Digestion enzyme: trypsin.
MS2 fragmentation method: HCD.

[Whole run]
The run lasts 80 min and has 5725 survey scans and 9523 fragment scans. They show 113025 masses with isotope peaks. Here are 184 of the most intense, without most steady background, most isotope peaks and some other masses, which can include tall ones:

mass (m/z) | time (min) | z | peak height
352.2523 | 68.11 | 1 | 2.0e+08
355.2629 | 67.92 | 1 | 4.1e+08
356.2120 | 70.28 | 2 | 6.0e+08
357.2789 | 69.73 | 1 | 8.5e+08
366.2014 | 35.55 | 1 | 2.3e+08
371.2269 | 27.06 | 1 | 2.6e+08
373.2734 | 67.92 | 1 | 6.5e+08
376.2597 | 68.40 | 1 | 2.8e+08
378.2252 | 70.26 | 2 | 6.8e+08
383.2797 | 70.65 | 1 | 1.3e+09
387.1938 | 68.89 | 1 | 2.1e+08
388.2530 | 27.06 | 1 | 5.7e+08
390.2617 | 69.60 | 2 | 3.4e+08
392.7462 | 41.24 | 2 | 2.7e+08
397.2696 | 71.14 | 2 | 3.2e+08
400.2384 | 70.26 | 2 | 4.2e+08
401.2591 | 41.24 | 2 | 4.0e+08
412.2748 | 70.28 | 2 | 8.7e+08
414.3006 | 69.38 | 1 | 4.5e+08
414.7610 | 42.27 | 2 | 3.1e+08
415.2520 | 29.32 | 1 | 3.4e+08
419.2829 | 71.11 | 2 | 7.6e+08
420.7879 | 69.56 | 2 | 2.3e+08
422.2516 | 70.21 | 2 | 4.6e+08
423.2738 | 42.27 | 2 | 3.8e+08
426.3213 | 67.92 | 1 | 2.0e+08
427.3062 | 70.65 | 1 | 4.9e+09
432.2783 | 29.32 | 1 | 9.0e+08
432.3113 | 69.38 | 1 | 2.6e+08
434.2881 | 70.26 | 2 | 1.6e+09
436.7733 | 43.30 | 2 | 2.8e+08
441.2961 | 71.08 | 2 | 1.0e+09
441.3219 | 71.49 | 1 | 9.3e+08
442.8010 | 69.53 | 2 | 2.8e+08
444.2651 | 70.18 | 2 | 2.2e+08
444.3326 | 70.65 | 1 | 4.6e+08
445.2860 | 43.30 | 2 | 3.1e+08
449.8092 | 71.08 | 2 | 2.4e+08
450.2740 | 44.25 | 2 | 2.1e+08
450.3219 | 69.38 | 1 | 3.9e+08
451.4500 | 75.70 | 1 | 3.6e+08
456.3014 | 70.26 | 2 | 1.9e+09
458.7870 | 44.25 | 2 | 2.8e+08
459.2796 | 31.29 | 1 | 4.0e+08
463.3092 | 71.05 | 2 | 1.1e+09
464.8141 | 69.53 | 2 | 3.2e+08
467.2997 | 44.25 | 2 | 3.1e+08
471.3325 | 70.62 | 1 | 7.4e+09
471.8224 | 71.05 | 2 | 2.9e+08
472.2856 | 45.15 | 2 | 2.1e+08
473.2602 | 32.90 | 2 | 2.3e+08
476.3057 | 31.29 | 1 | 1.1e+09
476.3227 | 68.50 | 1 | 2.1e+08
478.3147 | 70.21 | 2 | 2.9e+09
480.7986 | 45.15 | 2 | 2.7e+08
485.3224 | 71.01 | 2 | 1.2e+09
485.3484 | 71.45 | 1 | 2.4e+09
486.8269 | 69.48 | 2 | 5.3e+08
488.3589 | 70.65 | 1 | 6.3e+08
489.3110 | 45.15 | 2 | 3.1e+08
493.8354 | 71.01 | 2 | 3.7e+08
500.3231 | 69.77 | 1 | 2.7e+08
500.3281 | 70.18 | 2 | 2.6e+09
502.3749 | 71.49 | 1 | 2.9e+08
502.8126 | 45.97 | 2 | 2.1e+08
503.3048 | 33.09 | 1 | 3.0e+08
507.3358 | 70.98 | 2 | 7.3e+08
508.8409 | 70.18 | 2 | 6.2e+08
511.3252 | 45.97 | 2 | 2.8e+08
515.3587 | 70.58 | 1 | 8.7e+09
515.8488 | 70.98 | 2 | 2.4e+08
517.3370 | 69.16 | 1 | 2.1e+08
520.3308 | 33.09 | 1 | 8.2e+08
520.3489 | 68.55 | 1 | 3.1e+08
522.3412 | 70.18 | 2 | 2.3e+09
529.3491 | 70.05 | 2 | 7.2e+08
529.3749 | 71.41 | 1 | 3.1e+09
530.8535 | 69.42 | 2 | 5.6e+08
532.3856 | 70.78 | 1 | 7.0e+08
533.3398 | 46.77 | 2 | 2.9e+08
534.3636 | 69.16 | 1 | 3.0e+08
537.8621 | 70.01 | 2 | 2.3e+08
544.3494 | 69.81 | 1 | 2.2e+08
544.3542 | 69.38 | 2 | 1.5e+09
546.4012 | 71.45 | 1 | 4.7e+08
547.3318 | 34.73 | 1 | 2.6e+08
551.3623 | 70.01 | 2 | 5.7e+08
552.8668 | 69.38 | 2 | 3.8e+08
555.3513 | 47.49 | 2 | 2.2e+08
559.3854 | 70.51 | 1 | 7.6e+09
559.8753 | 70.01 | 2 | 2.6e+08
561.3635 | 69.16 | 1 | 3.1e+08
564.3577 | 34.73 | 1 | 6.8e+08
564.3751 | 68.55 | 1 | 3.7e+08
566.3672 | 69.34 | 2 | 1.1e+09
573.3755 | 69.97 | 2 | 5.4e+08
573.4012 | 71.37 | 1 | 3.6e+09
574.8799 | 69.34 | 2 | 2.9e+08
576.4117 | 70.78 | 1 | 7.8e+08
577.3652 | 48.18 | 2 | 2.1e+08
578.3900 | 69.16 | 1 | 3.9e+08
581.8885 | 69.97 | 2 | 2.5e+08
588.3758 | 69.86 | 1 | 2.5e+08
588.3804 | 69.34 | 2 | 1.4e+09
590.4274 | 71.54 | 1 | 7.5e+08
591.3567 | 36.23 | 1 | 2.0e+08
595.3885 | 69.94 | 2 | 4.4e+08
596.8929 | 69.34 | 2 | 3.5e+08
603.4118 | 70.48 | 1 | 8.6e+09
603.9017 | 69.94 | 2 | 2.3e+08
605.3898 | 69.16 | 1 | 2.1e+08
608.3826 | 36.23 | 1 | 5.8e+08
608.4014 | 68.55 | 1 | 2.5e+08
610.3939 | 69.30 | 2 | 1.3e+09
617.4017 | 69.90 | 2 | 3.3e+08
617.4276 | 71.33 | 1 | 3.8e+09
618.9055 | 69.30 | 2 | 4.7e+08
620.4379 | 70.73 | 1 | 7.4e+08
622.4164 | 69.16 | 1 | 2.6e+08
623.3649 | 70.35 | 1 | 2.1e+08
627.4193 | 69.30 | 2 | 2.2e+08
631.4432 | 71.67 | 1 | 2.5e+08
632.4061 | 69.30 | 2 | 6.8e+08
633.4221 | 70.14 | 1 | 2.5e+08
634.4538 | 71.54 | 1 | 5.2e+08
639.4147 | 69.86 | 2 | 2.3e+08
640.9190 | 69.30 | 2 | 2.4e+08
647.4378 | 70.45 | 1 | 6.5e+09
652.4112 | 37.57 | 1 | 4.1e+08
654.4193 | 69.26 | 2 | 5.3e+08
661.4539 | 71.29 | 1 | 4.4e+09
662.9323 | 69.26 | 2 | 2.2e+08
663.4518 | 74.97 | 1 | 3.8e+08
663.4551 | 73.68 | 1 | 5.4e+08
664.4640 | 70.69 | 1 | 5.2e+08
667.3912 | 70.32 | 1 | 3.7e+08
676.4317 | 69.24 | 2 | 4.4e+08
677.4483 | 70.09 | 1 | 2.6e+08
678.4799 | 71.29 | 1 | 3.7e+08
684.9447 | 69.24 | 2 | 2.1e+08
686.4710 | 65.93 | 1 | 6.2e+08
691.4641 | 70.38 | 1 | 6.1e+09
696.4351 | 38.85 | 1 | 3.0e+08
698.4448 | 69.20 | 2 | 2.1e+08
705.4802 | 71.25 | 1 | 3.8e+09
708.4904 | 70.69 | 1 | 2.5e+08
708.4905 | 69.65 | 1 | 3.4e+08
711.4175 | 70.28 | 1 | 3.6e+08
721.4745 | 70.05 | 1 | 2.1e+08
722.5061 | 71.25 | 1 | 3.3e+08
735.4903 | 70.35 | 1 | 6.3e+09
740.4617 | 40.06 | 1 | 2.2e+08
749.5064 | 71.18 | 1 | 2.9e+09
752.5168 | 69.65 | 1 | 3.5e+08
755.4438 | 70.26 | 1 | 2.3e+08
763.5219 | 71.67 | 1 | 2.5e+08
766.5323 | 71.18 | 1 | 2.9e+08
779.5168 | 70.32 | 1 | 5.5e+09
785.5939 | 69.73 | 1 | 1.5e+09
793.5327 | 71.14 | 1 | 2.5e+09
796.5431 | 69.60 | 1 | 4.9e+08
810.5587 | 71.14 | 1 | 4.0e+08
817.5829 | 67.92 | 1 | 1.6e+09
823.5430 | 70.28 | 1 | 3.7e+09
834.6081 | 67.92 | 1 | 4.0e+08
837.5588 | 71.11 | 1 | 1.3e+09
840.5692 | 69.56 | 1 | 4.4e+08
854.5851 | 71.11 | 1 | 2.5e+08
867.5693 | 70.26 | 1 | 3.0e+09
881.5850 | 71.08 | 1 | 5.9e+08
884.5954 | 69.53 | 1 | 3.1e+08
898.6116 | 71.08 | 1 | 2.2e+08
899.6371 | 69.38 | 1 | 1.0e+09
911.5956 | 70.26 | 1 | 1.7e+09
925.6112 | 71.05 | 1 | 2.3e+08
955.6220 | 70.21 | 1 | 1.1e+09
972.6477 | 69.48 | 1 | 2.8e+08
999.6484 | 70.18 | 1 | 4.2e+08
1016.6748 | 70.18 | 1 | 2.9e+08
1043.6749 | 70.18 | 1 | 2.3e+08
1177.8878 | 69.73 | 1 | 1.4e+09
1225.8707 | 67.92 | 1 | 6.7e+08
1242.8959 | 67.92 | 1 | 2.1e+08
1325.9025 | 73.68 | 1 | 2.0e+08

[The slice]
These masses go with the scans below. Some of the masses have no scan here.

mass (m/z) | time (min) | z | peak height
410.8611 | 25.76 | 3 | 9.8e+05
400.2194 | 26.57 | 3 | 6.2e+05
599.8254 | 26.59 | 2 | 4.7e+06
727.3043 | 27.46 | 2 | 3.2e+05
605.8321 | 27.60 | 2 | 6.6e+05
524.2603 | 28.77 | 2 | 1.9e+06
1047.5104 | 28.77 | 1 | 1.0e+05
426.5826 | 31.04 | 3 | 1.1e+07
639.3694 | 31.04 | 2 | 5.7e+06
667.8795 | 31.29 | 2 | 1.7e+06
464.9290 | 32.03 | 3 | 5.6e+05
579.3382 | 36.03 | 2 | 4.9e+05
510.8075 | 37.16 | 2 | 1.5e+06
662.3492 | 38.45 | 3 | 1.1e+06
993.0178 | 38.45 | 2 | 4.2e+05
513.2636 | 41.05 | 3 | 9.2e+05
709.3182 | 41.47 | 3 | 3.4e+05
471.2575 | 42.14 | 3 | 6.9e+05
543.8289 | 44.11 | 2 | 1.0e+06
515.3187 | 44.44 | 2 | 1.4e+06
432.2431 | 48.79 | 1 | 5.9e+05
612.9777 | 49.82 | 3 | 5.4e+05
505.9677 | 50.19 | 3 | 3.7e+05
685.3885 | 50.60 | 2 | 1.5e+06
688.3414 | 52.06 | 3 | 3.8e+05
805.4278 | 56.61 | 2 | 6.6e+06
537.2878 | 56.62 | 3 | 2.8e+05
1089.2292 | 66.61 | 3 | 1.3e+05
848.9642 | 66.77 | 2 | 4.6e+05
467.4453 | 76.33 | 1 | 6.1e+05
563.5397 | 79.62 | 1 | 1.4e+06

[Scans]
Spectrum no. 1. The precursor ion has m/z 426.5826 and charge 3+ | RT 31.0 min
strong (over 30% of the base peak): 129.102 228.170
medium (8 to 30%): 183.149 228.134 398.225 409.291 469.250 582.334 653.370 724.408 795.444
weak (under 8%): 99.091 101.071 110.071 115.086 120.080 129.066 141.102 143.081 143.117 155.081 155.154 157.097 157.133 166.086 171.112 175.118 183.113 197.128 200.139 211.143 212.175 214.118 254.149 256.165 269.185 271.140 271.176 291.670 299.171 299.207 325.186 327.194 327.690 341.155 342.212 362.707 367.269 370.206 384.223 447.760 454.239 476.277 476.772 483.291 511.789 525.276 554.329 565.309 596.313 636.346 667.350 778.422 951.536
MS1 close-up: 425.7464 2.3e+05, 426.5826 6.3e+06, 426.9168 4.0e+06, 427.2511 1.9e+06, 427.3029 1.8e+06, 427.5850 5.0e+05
Assigned peaks: imm H (110.071); y1 (175.118); a2 (200.139); internal VGG (214.118); b2 (228.134); internal NVG (271.140); y2-NH3 (271.176); internal GGLA (299.171); a3 (299.207); y6²⁺ (362.707); b4 (384.223); y8²⁺ (447.760); b6 (554.329); y5-NH3 (636.346); y5 (653.370); y6 (724.408); y9 (951.536)
Top hit: LNVGGLAHEVLR
Estimated confidence: 99%

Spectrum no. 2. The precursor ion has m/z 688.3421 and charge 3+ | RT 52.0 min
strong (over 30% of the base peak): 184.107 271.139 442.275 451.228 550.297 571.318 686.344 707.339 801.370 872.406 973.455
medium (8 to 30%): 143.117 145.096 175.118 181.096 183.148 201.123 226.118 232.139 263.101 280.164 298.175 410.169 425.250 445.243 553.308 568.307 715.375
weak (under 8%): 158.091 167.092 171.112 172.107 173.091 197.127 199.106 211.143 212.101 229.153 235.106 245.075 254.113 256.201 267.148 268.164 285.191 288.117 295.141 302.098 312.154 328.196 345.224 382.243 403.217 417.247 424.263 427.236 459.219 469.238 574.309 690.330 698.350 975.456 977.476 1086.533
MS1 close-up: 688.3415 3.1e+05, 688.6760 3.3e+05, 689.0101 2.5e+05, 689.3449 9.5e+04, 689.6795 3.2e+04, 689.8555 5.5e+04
Assigned peaks: internal LG-CO (143.117); internal TA-CO (145.096); y1-NH3 (158.091); internal LG (171.112); internal TA (173.091); y1 (175.118); internal PT-H2O (181.096); internal PL-CO (183.148); internal NP-CO (184.107); internal PT (199.106); internal TV (201.123); internal PL (211.143); internal NP (212.101); y2 (232.139); internal FD-CO (235.106); internal DE (245.075); b2-NH3 (254.113); internal FD (263.101); internal FF-CO (267.148); internal PLG (268.164); b2 (271.139); internal PTV-H2O (280.164); internal TAD (288.117); internal FF (295.141); internal PTV (298.175); internal ADD (302.098); y3-NH3 (328.196); y3 (345.224); internal FFD (410.169); y4-H2O (424.263); y4-NH3 (425.250); y4 (442.275); internal PTVF (445.243); b4-H2O (451.228); b4 (469.238); b5-H2O (550.297); y5-H2O (553.308); b5 (568.307); y5 (571.318); y6 (686.344); b6-NH3 (698.350); internal PTVFFD (707.339); b6 (715.375); y7 (801.370); y8 (872.406); y9 (973.455); b8 (977.476); y10 (1086.533)
Top hit: [Carbamidomethyl]-VNPTVFFDITADDEPLGR
Estimated confidence: 75%

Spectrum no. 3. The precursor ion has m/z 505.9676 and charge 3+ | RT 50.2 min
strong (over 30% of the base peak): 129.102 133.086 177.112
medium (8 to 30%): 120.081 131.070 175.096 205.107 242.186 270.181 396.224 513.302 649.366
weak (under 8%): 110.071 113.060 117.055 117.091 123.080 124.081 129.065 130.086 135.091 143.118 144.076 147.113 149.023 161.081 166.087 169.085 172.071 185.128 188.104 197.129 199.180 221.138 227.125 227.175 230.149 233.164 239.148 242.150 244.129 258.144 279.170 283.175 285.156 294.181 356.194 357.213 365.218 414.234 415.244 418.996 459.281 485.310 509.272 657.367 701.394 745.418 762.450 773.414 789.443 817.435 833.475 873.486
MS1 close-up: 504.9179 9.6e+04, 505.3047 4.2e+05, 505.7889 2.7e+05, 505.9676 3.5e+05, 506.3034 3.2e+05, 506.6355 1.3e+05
Assigned peaks: imm F (120.081); a1 (129.102); y1-NH3 (130.086); y1 (147.113); a2 (242.186); internal SGV (244.129); internal ISG (258.144); b2 (270.181); internal LGN (285.156); y2 (294.181); internal GNIA (356.194); b3 (357.213); y3 (365.218); b4-H2O (396.224); b4 (414.234); a5 (485.310); b5 (513.302); y6 (649.366); y7-NH3 (745.418); y7 (762.450); y8-NH3 (873.486)
Top hit: [Carbamidomethyl]-VISGVLQLGNIAFK
Estimated confidence: 75%

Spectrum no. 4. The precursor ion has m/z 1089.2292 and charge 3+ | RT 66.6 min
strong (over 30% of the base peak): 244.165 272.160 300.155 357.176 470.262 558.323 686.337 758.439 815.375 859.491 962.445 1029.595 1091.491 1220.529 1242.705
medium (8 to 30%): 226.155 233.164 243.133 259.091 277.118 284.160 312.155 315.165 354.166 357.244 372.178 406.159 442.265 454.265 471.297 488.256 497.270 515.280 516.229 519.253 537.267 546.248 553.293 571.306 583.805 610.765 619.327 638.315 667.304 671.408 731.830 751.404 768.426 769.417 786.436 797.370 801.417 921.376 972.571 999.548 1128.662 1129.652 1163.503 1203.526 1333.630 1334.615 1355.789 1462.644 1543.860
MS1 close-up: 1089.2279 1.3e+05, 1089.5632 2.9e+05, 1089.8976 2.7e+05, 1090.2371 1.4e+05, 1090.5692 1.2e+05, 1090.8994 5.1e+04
Assigned peaks: y2-H2O (226.155); internal EL (243.133); y2 (244.165); internal EE (259.091); a2 (272.160); internal EF (277.118); b2 (300.155); internal ISN (315.165); internal EEL-H2O (354.166); b3 (357.176); internal EEL (372.178); internal EFE (406.159); a4 (442.265); y4-NH3 (454.265); b4 (470.262); y4 (471.297); b5-H2O (553.293); y5 (558.323); b5 (571.306); y6 (671.408); b6 (686.337); y7 (758.439); b7-H2O (797.370); b7 (815.375); y8 (859.491); b8 (962.445); y9 (972.571); y10 (1029.595); b9 (1091.491); y11 (1128.662); b10 (1220.529); y12 (1242.705); y13 (1355.789); b12 (1462.644); y15 (1543.860)
Top hit: [Carbamidomethyl]-IEGLTDEFEELEFLSTINVGLTSISNLPK
Estimated confidence: 75%

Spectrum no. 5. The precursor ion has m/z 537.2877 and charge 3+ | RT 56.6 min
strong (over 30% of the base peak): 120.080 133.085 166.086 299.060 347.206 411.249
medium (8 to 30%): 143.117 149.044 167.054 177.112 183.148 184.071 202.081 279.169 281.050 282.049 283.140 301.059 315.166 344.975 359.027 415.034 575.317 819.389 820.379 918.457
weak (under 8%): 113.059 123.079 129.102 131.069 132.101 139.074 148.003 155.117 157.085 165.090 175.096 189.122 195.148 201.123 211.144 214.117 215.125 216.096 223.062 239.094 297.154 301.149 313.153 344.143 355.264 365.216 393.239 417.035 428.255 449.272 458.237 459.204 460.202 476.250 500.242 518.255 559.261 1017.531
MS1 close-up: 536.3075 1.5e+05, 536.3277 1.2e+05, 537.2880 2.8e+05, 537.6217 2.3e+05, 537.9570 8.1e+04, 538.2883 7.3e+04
Assigned peaks: imm F (120.080); y1 (166.086); y2 (279.169); internal VNS-H2O (283.140); internal NSI-H2O (297.154); internal VNS (301.149); internal NSI (315.166); internal VED (344.143); b3 (347.206); b4-H2O (458.237); b4 (476.250); b5 (575.317); b7 (819.389); b8 (918.457); b9 (1017.531)
Top hit: KFAEVEDVVNSILF
Estimated confidence: 99%

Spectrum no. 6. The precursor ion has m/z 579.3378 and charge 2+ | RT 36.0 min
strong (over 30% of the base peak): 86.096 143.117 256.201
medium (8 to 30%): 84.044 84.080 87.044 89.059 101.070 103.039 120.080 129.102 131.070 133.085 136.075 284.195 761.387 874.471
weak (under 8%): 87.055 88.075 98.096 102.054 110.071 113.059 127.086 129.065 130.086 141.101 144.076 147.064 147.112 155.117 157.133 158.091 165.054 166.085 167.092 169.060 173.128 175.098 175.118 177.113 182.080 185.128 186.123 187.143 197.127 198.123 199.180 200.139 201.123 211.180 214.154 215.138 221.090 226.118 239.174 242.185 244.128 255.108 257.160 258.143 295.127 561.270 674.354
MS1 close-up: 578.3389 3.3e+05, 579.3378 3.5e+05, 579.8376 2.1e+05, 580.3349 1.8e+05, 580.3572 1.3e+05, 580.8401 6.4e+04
Assigned peaks: imm Q-NH3 (84.044); imm L/I (86.096); imm N (87.055); imm Q (101.070); a1 (143.117); y1-NH3 (158.091); internal IS-CO (173.128); y1 (175.118); internal IS (201.123); a2 (256.201); b2 (284.195); y5 (561.270); y6 (674.354); y7 (761.387); y8 (874.471)
Top hit: [Carbamidomethyl]-LLISLSQGNR
Estimated confidence: 55%

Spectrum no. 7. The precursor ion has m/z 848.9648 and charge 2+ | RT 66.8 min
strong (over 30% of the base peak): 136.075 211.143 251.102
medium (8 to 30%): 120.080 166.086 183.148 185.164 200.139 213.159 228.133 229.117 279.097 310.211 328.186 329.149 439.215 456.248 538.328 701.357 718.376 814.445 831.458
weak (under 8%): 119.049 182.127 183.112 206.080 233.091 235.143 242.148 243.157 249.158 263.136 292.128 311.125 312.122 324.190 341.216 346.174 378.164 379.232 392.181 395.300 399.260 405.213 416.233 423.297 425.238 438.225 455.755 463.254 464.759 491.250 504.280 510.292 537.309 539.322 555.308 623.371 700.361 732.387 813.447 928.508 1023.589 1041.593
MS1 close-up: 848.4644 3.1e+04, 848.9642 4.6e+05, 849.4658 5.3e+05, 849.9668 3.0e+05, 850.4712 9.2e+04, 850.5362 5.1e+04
Assigned peaks: imm F (120.080); imm Y (136.075); y1 (166.086); internal LP-CO (183.148); internal VL-CO (185.164); a2 (200.139); internal LP (211.143); internal VL (213.159); b2 (228.133); internal LD (229.117); internal VY-CO (235.143); internal DY-CO (251.102); internal VY (263.136); internal DY (279.097); internal PLV (310.211); b3-NH3 (324.190); internal VLD (328.186); y2 (329.149); b3 (341.216); internal DVY (378.164); internal IDY (392.181); internal LPLV (423.297); b4-NH3 (439.215); b4 (456.248); internal LDVY (491.250); b5-H2O (537.309); b5 (555.308); b6-H2O (700.361); b6-NH3 (701.357); b6 (718.376); b7-H2O (813.447); b7-H2O+i (814.445); b7 (831.458); b8 (928.508); b9-H2O (1023.589); b9 (1041.593)
Top hit: QVLDVYLPLVIDYF
Estimated confidence: 99%

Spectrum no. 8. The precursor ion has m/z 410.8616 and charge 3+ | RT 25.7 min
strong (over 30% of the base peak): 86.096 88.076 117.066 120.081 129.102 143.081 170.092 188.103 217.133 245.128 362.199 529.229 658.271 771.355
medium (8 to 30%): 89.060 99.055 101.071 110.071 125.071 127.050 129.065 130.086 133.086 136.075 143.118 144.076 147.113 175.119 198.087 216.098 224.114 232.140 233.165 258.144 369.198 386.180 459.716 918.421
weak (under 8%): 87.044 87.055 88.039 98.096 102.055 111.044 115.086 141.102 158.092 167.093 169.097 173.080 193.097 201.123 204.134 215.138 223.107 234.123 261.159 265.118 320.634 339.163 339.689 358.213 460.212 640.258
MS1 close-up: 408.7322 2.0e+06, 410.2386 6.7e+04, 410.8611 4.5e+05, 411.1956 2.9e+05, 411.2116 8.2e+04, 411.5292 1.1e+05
Assigned peaks: imm L/I (86.096); imm E (102.055); imm H (110.071); a1 (117.066); imm F (120.081); internal AP-CO (141.102); y1-NH3 (158.092); internal AP (169.097); y1 (175.119); a2 (188.103); b2-H2O (198.087); b2 (216.098); internal PF-CO (217.133); y2 (232.140); internal FI-CO (233.165); internal PF (245.128); internal FI (261.159); y4²⁺ (265.118); y5-H2O²⁺ (320.634); y8³⁺ (339.163); internal PFI (358.213); y3 (369.198); y6²⁺ (386.180); y7²⁺ (459.716); y4 (529.229); y5-H2O (640.258); y5 (658.271); y6 (771.355); y7 (918.421)
Top hit: [Carbamidomethyl]-SAPFIEC[Carbamidomethyl]HGR
Estimated confidence: 65%

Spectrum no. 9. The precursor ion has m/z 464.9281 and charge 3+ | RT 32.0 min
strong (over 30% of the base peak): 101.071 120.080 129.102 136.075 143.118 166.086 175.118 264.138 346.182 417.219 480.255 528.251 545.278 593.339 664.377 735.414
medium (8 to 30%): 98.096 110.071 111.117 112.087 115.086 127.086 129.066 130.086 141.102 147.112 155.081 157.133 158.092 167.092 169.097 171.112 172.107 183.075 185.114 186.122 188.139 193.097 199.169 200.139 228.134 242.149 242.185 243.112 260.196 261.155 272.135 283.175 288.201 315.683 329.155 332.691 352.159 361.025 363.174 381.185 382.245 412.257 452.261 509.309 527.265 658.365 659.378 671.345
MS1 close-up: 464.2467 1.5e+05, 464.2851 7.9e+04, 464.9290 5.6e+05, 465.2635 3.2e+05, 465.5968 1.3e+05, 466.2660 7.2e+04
Assigned peaks: imm Q (101.071); imm H (110.071); imm R-NH3 (112.087); y1-NH3 (158.092); b2-H2O (169.097); y1 (175.118); y2-NH3 (272.135); y3-NH3 (329.155); b6²⁺ (332.691); y3 (346.182); b3-H2O (363.174); b3 (381.185); y4 (417.219); a4 (452.261); b4 (480.255); y5-NH3 (528.251); y5 (545.278); b5 (593.339); y6 (658.365); b6 (664.377); b7 (735.414)
Top hit: VSH[Carbamidomethyl]VLAALQAGNR
Estimated confidence: 35%
Runners-up: [Carbamidomethyl]-VSHVLAALQAGNR [30%]
Localization is not certain.

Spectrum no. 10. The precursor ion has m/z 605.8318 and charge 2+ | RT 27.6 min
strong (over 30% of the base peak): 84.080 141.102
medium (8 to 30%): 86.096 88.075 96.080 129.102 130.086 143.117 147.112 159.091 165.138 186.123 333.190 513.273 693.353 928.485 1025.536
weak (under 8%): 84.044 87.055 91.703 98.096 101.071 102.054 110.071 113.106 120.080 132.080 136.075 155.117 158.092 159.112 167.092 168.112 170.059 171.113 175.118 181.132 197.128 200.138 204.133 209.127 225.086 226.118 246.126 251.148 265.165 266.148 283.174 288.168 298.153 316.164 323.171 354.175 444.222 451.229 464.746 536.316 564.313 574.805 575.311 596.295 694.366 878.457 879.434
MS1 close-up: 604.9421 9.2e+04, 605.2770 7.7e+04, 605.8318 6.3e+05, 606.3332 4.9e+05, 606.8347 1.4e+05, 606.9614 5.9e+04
Assigned peaks: imm E-H2O (84.044); imm K-NH3 (84.080); imm L/I (86.096); imm Q (101.071); imm E (102.054); y1-H2O (129.102); y1-NH3 (130.086); y1 (147.112); imm W (159.091); b1 (186.123); b2-H2O (265.165); b2-NH3 (266.148); b2 (283.174); y2-NH3 (316.164); internal PPQ (323.171); y2 (333.190); internal PQQ (354.175); y3-H2O (444.222); internal PPQQ (451.229); y7²⁺ (464.746); y8²⁺ (513.273); internal PPQQL (564.313); y4 (575.311); internal PPQQLE (693.353); y7 (928.485); y8 (1025.536)
Top hit: [Carbamidomethyl]-KPPQQLEWK
Estimated confidence: 80%
Runners-up: K[Carbamidomethyl]PPQQLEWK [5%]
Localization is not certain.

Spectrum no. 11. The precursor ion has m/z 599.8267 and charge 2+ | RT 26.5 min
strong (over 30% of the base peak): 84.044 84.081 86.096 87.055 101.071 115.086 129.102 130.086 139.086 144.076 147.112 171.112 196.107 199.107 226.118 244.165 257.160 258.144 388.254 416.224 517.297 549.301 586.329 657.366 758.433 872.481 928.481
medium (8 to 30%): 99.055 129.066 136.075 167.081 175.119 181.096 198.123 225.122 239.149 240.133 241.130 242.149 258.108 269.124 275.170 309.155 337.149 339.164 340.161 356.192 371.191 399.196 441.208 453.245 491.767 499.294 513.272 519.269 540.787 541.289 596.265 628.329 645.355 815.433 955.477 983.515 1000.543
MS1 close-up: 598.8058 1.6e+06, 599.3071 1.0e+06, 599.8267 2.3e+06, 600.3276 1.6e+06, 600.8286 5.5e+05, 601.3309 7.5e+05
Assigned peaks: imm E-H2O (84.044); imm K-NH3 (84.081); imm L/I (86.096); imm N (87.055); imm Q (101.071); y1-H2O (129.102); y1-NH3 (130.086); y1 (147.112); a2 (171.112); b2-H2O (181.096); b2 (199.107); y2-H2O (257.160); y2-NH3 (258.144); y2 (275.170); b3-H2O (309.155); internal PQN (340.161); internal QNL (356.192); internal LQE (371.191); y3 (388.254); b4 (441.208); internal PQNL (453.245); y8-H2O²⁺ (491.767); y4 (517.297); y9-NH3²⁺ (540.787); y9-NH3²⁺+i (541.289); y9²⁺ (549.301); y5-NH3 (628.329); y5 (645.355); y6 (758.433); y7 (872.481); y8-NH3 (983.515); y8 (1000.543)
Top hit: TPQNLQELQK
Estimated confidence: 99%

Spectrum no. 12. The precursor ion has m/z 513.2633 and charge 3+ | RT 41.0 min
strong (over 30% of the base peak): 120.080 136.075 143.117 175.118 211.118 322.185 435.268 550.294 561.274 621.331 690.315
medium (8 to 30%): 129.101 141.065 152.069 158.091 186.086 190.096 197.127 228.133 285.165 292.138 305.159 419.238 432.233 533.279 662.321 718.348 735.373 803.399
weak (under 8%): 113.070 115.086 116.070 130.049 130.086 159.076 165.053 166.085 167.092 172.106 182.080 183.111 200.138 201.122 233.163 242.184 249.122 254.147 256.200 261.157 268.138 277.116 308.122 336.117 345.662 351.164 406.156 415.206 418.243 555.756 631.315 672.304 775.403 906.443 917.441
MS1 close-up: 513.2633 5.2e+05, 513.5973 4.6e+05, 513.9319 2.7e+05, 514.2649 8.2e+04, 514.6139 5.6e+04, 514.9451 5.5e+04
Assigned peaks: imm F (120.080); y1-NH3 (158.091); y1 (175.118); internal NA (186.086); internal LN-CO (200.138); internal LN (228.133); internal LF-CO (233.163); internal FE-CO (249.122); internal LF (261.157); b2-NH3 (268.138); internal FE (277.116); b2 (285.165); y2-NH3 (305.159); y2 (322.185); b5²⁺ (345.662); internal FEE (406.156); b3-NH3 (415.206); y3-NH3 (418.243); b3 (432.233); y3 (435.268); a4 (533.279); y4 (550.294); b4 (561.274); y5 (621.331); a5 (662.321); b5-H2O (672.304); b5 (690.315); y6-NH3 (718.348); y6 (735.373); a6 (775.403); b6 (803.399); b7 (917.441)
Top hit: [Carbamidomethyl]-ARFEELNADLFR
Estimated confidence: 75%

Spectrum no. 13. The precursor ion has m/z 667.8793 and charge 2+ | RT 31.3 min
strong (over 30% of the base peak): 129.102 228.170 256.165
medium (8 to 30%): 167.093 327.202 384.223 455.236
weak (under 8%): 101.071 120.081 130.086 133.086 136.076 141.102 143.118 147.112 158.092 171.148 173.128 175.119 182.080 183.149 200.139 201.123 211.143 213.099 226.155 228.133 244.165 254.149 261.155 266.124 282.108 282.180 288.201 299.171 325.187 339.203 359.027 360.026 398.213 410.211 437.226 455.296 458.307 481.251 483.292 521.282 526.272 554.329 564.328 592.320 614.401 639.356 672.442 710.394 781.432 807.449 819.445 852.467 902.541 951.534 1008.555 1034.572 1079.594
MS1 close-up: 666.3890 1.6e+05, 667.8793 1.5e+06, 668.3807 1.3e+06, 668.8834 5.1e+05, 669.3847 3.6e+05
Assigned peaks: y1-NH3 (158.092); y1 (175.119); a2 (200.139); b2 (228.133); y2 (288.201); b3 (327.202); b4 (384.223); b6 (554.329); y5 (710.394); y6 (781.432); b8 (819.445); y8 (951.534); y9 (1008.555)
Top hit: LNVGGLAH[Carbamidomethyl]EVLR
Estimated confidence: 40%

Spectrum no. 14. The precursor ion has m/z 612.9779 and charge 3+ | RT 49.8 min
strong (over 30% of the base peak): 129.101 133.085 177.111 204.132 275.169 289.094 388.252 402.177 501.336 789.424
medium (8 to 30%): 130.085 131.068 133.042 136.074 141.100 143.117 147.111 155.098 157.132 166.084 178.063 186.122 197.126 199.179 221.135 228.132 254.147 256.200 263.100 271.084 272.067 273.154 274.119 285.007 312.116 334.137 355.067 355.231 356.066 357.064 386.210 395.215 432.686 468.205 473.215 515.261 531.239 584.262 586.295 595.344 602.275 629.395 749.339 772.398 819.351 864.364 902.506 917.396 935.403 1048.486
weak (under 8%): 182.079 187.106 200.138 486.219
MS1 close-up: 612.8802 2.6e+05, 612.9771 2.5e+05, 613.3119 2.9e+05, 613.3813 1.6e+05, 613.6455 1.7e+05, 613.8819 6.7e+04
Assigned peaks: y1-H2O (129.101); y1-NH3 (130.085); imm C(cam) (133.042); y1 (147.111); y2-H2O (186.122); y2-NH3 (187.106); y2 (204.132); internal FD (263.100); b2 (273.154); internal IC[Carbamidomethyl] (274.119); y3 (275.169); internal C[Carbamidomethyl]Q (289.094); internal AFD (334.137); internal QLI (355.231); y4 (388.252); y7²⁺ (395.215); internal IC[Carbamidomethyl]Q (402.177); b7²⁺ (432.686); b8²⁺ (468.205); internal AIC[Carbamidomethyl]Q (473.215); y5 (501.336); internal IC[Carbamidomethyl]QL (515.261); b4 (531.239); b5-H2O (584.262); b5 (602.275); y6 (629.395); b6 (749.339); y7-NH3 (772.398); y7 (789.424); b7 (864.364); y8 (902.506); b8-H2O (917.396); b8 (935.403); b9 (1048.486)
Top hit: [Carbamidomethyl]-SKEEAFDAIC[Carbamidomethyl]QLIAGK
Estimated confidence: 50%
Runners-up: SK[Carbamidomethyl]EEAFDAIC[Carbamidomethyl]QLIAGK [10%]
Localization is not certain.

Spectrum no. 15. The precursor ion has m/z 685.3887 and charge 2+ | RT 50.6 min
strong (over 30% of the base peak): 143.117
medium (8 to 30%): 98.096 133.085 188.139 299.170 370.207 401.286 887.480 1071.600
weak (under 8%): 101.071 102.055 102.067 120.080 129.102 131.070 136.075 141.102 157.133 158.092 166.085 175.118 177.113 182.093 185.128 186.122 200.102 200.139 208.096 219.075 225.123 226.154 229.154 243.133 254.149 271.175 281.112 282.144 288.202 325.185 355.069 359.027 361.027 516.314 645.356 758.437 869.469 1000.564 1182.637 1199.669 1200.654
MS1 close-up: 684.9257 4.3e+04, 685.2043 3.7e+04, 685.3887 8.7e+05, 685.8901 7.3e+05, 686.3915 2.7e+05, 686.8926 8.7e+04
Assigned peaks: imm Q (101.071); imm E (102.055); a1 (143.117); internal AI-CO (157.133); y1-NH3 (158.092); y1 (175.118); internal AI (185.128); internal QA (200.102); internal IE-H2O (225.123); internal IE (243.133); a2 (271.175); b2-NH3 (282.144); y2 (288.202); b2 (299.170); b3 (370.207); y3 (401.286); y4 (516.314); y5 (645.356); y6 (758.437); y7-H2O (869.469); y7 (887.480); y8 (1000.564); y9 (1071.600); y10-NH3 (1182.637); y10 (1199.669)
Top hit: [Carbamidomethyl]-IQAIELEDLLR
Estimated confidence: 85%

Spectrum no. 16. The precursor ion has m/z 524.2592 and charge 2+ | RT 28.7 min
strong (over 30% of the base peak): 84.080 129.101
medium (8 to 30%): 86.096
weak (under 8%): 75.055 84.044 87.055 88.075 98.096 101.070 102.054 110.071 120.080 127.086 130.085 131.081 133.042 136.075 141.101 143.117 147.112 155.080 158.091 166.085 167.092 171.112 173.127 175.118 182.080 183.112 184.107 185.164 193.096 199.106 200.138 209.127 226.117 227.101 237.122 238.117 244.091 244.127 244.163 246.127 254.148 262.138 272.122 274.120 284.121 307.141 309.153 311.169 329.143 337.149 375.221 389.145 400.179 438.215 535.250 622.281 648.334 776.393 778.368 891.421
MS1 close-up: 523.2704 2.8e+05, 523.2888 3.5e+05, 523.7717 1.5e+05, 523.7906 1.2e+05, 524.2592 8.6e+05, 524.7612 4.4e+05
Assigned peaks: imm K-NH3 (84.080); imm L/I (86.096); a1 (129.101); y1-NH3 (130.085); imm C(cam) (133.042); y1 (147.112); internal DGA (244.091); a2 (244.127); internal LC[Carbamidomethyl]-CO (246.127); y2 (262.138); b2 (272.122); internal LC[Carbamidomethyl] (274.120); b3 (329.143); y3 (375.221); internal C[Carbamidomethyl]LD (389.145); b4 (400.179); y4 (535.250); y5 (648.334); y7 (776.393); y8 (891.421)
Top hit: [Carbamidomethyl]-VDGALC[Carbamidomethyl]LDK
Estimated confidence: 90%

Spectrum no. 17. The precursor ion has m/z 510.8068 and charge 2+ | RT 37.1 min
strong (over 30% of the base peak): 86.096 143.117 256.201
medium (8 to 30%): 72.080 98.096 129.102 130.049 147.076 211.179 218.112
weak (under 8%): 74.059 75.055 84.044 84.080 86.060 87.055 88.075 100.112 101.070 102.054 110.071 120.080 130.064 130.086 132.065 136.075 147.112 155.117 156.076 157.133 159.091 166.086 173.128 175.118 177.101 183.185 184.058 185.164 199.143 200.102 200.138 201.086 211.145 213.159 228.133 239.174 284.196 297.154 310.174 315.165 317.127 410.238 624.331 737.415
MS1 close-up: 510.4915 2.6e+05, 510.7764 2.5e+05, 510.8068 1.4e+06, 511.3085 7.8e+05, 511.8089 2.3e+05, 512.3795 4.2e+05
Assigned peaks: imm K-NH3 (84.080); imm L/I (86.096); imm N (87.055); y1-H2O (129.102); y1-NH3 (130.086); imm Y (136.075); a1 (143.117); y1 (147.112); internal IN-CO (200.138); internal IN (228.133); a2 (256.201); b2 (284.196); internal INS-H2O (297.154); y2 (310.174); internal INS (315.165); y5 (624.331); y6 (737.415)
Top hit: [Carbamidomethyl]-LIINSLYK
Estimated confidence: 40%

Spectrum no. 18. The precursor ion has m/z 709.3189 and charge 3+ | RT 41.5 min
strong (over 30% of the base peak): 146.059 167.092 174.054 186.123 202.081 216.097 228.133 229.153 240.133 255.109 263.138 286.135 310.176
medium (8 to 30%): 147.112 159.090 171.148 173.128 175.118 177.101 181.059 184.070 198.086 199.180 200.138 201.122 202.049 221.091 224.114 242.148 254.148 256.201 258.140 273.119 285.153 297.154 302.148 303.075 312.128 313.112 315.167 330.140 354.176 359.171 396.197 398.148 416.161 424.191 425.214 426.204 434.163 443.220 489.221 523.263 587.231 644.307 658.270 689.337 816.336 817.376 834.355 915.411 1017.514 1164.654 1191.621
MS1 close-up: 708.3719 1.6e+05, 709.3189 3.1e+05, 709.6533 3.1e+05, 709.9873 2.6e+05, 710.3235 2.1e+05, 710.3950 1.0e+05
Assigned peaks: no assignments
Top hit: no peptide assigned

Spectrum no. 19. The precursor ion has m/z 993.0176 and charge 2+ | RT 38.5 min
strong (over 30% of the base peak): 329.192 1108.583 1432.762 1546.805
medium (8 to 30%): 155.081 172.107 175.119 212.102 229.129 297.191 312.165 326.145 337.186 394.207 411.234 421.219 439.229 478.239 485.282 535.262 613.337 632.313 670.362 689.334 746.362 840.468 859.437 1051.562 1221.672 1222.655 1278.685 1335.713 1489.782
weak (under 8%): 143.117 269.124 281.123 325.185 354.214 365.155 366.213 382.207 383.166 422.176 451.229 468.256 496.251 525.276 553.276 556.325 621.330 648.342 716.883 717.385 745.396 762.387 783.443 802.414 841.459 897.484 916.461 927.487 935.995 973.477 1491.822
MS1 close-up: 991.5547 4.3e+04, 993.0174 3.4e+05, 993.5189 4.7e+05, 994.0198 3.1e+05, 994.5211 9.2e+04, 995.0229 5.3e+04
Assigned peaks: internal GP (155.081); y1 (175.119); b3 (212.102); b4 (269.124); y3-NH3 (312.165); internal PGGL (325.185); b5 (326.145); y3 (329.192); internal PGGLG (382.207); y4-NH3 (411.234); b6-H2O (421.219); b6 (439.229); y5-NH3 (468.256); b7-H2O (478.239); y5 (485.282); b7 (496.251); a8 (525.276); b8-H2O (535.262); b8 (553.276); y7 (613.337); b9-H2O (632.313); y8 (670.362); b10-H2O (689.334); y18²⁺ (716.883); y18²⁺+i (717.385); y19²⁺ (745.396); b11-H2O (746.362); y9 (783.443); y10 (840.468); b12-H2O (859.437); y11 (897.484); b13-H2O (916.461); y24-NH3²⁺ (927.487); y24²⁺ (935.995); b14-H2O (973.477); y13 (1051.562); y14 (1108.583); y15 (1221.672); y16 (1278.685); y17 (1335.713); y18 (1432.762); y19 (1489.782); y20 (1546.805)
Top hit: GGPGGLGGPGGLGGPGGLGGAGVPGR
Estimated confidence: 99%

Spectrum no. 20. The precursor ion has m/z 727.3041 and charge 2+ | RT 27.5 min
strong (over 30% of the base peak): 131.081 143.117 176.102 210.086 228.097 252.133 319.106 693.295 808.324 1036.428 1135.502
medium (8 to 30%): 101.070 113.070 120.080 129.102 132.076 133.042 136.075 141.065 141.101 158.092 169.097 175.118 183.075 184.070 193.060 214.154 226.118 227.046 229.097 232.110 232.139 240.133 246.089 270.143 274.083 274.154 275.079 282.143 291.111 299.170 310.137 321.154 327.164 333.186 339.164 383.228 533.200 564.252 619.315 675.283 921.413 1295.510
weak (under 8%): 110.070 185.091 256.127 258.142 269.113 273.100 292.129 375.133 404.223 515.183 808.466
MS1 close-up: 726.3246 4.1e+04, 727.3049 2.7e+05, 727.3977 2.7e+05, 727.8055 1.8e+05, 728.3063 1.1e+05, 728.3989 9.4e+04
Assigned peaks: a1 (131.081); imm C(cam) (133.042); y1-NH3 (158.092); y1 (175.118); y2 (232.139); a2 (291.111); b2 (319.106); y3 (333.186); internal C[Carbamidomethyl]VD (375.133); y4 (404.223); b4-H2O (515.183); b4 (533.200); y5 (564.252); y6-H2O (675.283); y6 (693.295); y7 (808.324); y8 (921.413); y9 (1036.428); y10 (1135.502); y11 (1295.510)
Top hit: [Carbamidomethyl]-TC[Carbamidomethyl]VDIDEC[Carbamidomethyl]ATGR
Estimated confidence: 75%

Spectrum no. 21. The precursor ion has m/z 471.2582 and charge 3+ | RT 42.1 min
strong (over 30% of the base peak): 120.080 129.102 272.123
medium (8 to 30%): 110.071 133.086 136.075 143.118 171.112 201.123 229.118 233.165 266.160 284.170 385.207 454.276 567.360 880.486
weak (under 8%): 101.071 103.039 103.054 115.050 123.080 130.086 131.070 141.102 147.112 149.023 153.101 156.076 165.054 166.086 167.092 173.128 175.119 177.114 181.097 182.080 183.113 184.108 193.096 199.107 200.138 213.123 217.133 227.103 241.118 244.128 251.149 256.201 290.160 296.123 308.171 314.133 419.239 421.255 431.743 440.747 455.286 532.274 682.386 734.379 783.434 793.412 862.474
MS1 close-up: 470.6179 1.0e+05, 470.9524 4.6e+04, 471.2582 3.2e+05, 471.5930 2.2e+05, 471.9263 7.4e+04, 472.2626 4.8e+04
Assigned peaks: imm H (110.071); imm F (120.080); a1 (129.102); y1-NH3 (130.086); internal IG-CO (143.118); y1 (147.112); internal IG (171.112); internal PT-H2O (181.097); internal PT (199.107); internal DL-CO (201.123); internal DL (229.118); a2 (244.128); internal LH (251.149); y2-H2O (266.160); b2 (272.123); y2 (284.170); internal PTD-H2O (296.123); internal GLH (308.171); internal PTD (314.133); b3 (385.207); internal IGLH (421.255); y8-H2O²⁺ (431.743); y8²⁺ (440.747); y4 (454.276); b4 (532.274); y5 (567.360); y6 (682.386); y7 (783.434); y8-H2O (862.474); y8 (880.486)
Top hit: [Carbamidomethyl]-VDLFPTDIGLHK
Estimated confidence: 70%

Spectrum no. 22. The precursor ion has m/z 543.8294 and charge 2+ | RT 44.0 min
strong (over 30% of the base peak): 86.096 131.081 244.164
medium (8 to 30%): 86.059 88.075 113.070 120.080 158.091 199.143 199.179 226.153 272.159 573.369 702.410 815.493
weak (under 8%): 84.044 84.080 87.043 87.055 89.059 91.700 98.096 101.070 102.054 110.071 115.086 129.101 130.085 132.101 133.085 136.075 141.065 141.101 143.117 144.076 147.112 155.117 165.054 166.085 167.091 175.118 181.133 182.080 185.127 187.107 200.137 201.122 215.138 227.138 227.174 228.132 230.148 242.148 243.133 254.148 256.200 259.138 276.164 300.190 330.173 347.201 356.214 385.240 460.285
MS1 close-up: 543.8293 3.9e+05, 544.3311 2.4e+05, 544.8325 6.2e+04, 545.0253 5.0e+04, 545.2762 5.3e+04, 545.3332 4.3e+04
Assigned peaks: imm E-H2O (84.044); imm L/I (86.096); imm E (102.054); a1 (131.081); y1-NH3 (158.091); y1 (175.118); internal LA (185.127); internal LI-CO (199.179); internal IE-CO (215.138); internal LI (227.174); internal IE (243.133); a2 (244.164); b2-H2O (254.148); y2-NH3 (259.138); b2 (272.159); y2 (276.164); y3-NH3 (330.173); y3 (347.201); internal LIE (356.214); b3 (385.240); y4 (460.285); y5 (573.369); y6 (702.410); y7 (815.493)
Top hit: [Carbamidomethyl]-TLIEILATR
Estimated confidence: 70%

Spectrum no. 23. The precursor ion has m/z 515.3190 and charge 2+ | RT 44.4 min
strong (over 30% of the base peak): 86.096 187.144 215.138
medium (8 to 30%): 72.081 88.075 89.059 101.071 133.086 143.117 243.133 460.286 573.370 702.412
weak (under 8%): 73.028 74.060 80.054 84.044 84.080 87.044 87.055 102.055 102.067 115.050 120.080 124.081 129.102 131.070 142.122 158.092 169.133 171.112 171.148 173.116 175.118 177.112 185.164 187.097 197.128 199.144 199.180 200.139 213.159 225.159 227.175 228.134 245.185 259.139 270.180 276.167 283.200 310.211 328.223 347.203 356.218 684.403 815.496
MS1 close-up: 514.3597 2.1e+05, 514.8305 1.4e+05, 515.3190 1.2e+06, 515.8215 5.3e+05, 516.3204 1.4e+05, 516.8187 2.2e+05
Assigned peaks: a1 (74.060); imm E-H2O (84.044); imm L/I (86.096); imm E (102.055); y1-NH3 (158.092); y1 (175.118); a2 (187.144); b2-H2O (197.128); internal LI-CO (199.180); b2 (215.138); internal LI (227.175); internal IE (243.133); y2-NH3 (259.139); y2 (276.167); b3-H2O (310.211); b3 (328.223); y3 (347.203); internal LIE (356.218); y4 (460.286); y5 (573.370); y6-H2O (684.403); y6 (702.412); y7 (815.496)
Top hit: TLIEILATR
Estimated confidence: 99%

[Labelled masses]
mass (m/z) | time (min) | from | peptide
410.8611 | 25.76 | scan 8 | [Carbamidomethyl]-SAPFIEC[Carbamidomethyl]HGR (uncertain)
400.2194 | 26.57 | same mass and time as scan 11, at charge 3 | TPQNLQELQK
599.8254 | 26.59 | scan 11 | TPQNLQELQK
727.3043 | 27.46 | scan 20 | [Carbamidomethyl]-TC[Carbamidomethyl]VDIDEC[Carbamidomethyl]ATGR (uncertain)
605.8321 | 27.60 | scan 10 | [Carbamidomethyl]-KPPQQLEWK (site uncertain)
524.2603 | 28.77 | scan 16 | [Carbamidomethyl]-VDGALC[Carbamidomethyl]LDK
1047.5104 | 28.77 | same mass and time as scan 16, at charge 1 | [Carbamidomethyl]-VDGALC[Carbamidomethyl]LDK
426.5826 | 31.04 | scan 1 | LNVGGLAHEVLR
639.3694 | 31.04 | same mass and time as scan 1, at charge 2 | LNVGGLAHEVLR
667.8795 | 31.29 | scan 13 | LNVGGLAH[Carbamidomethyl]EVLR (only a guess)
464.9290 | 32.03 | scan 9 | VSH[Carbamidomethyl]VLAALQAGNR (only a guess)
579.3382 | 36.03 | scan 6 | [Carbamidomethyl]-LLISLSQGNR (uncertain)
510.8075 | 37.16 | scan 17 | [Carbamidomethyl]-LIINSLYK (only a guess)
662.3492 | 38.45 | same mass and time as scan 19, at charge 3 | GGPGGLGGPGGLGGPGGLGGAGVPGR
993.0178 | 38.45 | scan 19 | GGPGGLGGPGGLGGPGGLGGAGVPGR
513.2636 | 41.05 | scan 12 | [Carbamidomethyl]-ARFEELNADLFR (uncertain)
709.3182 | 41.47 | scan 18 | unlabelled
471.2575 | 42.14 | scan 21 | [Carbamidomethyl]-VDLFPTDIGLHK (uncertain)
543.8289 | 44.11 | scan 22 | [Carbamidomethyl]-TLIEILATR (uncertain)
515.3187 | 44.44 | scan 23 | TLIEILATR
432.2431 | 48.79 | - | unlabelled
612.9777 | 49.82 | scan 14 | [Carbamidomethyl]-SKEEAFDAIC[Carbamidomethyl]QLIAGK (uncertain)
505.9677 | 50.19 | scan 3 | [Carbamidomethyl]-VISGVLQLGNIAFK (uncertain)
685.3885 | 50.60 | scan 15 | [Carbamidomethyl]-IQAIELEDLLR
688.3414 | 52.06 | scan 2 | [Carbamidomethyl]-VNPTVFFDITADDEPLGR (uncertain)
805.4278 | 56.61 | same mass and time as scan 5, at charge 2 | KFAEVEDVVNSILF
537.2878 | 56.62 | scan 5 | KFAEVEDVVNSILF
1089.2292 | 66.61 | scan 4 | [Carbamidomethyl]-IEGLTDEFEELEFLSTINVGLTSISNLPK (uncertain)
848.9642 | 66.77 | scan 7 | QVLDVYLPLVIDYF
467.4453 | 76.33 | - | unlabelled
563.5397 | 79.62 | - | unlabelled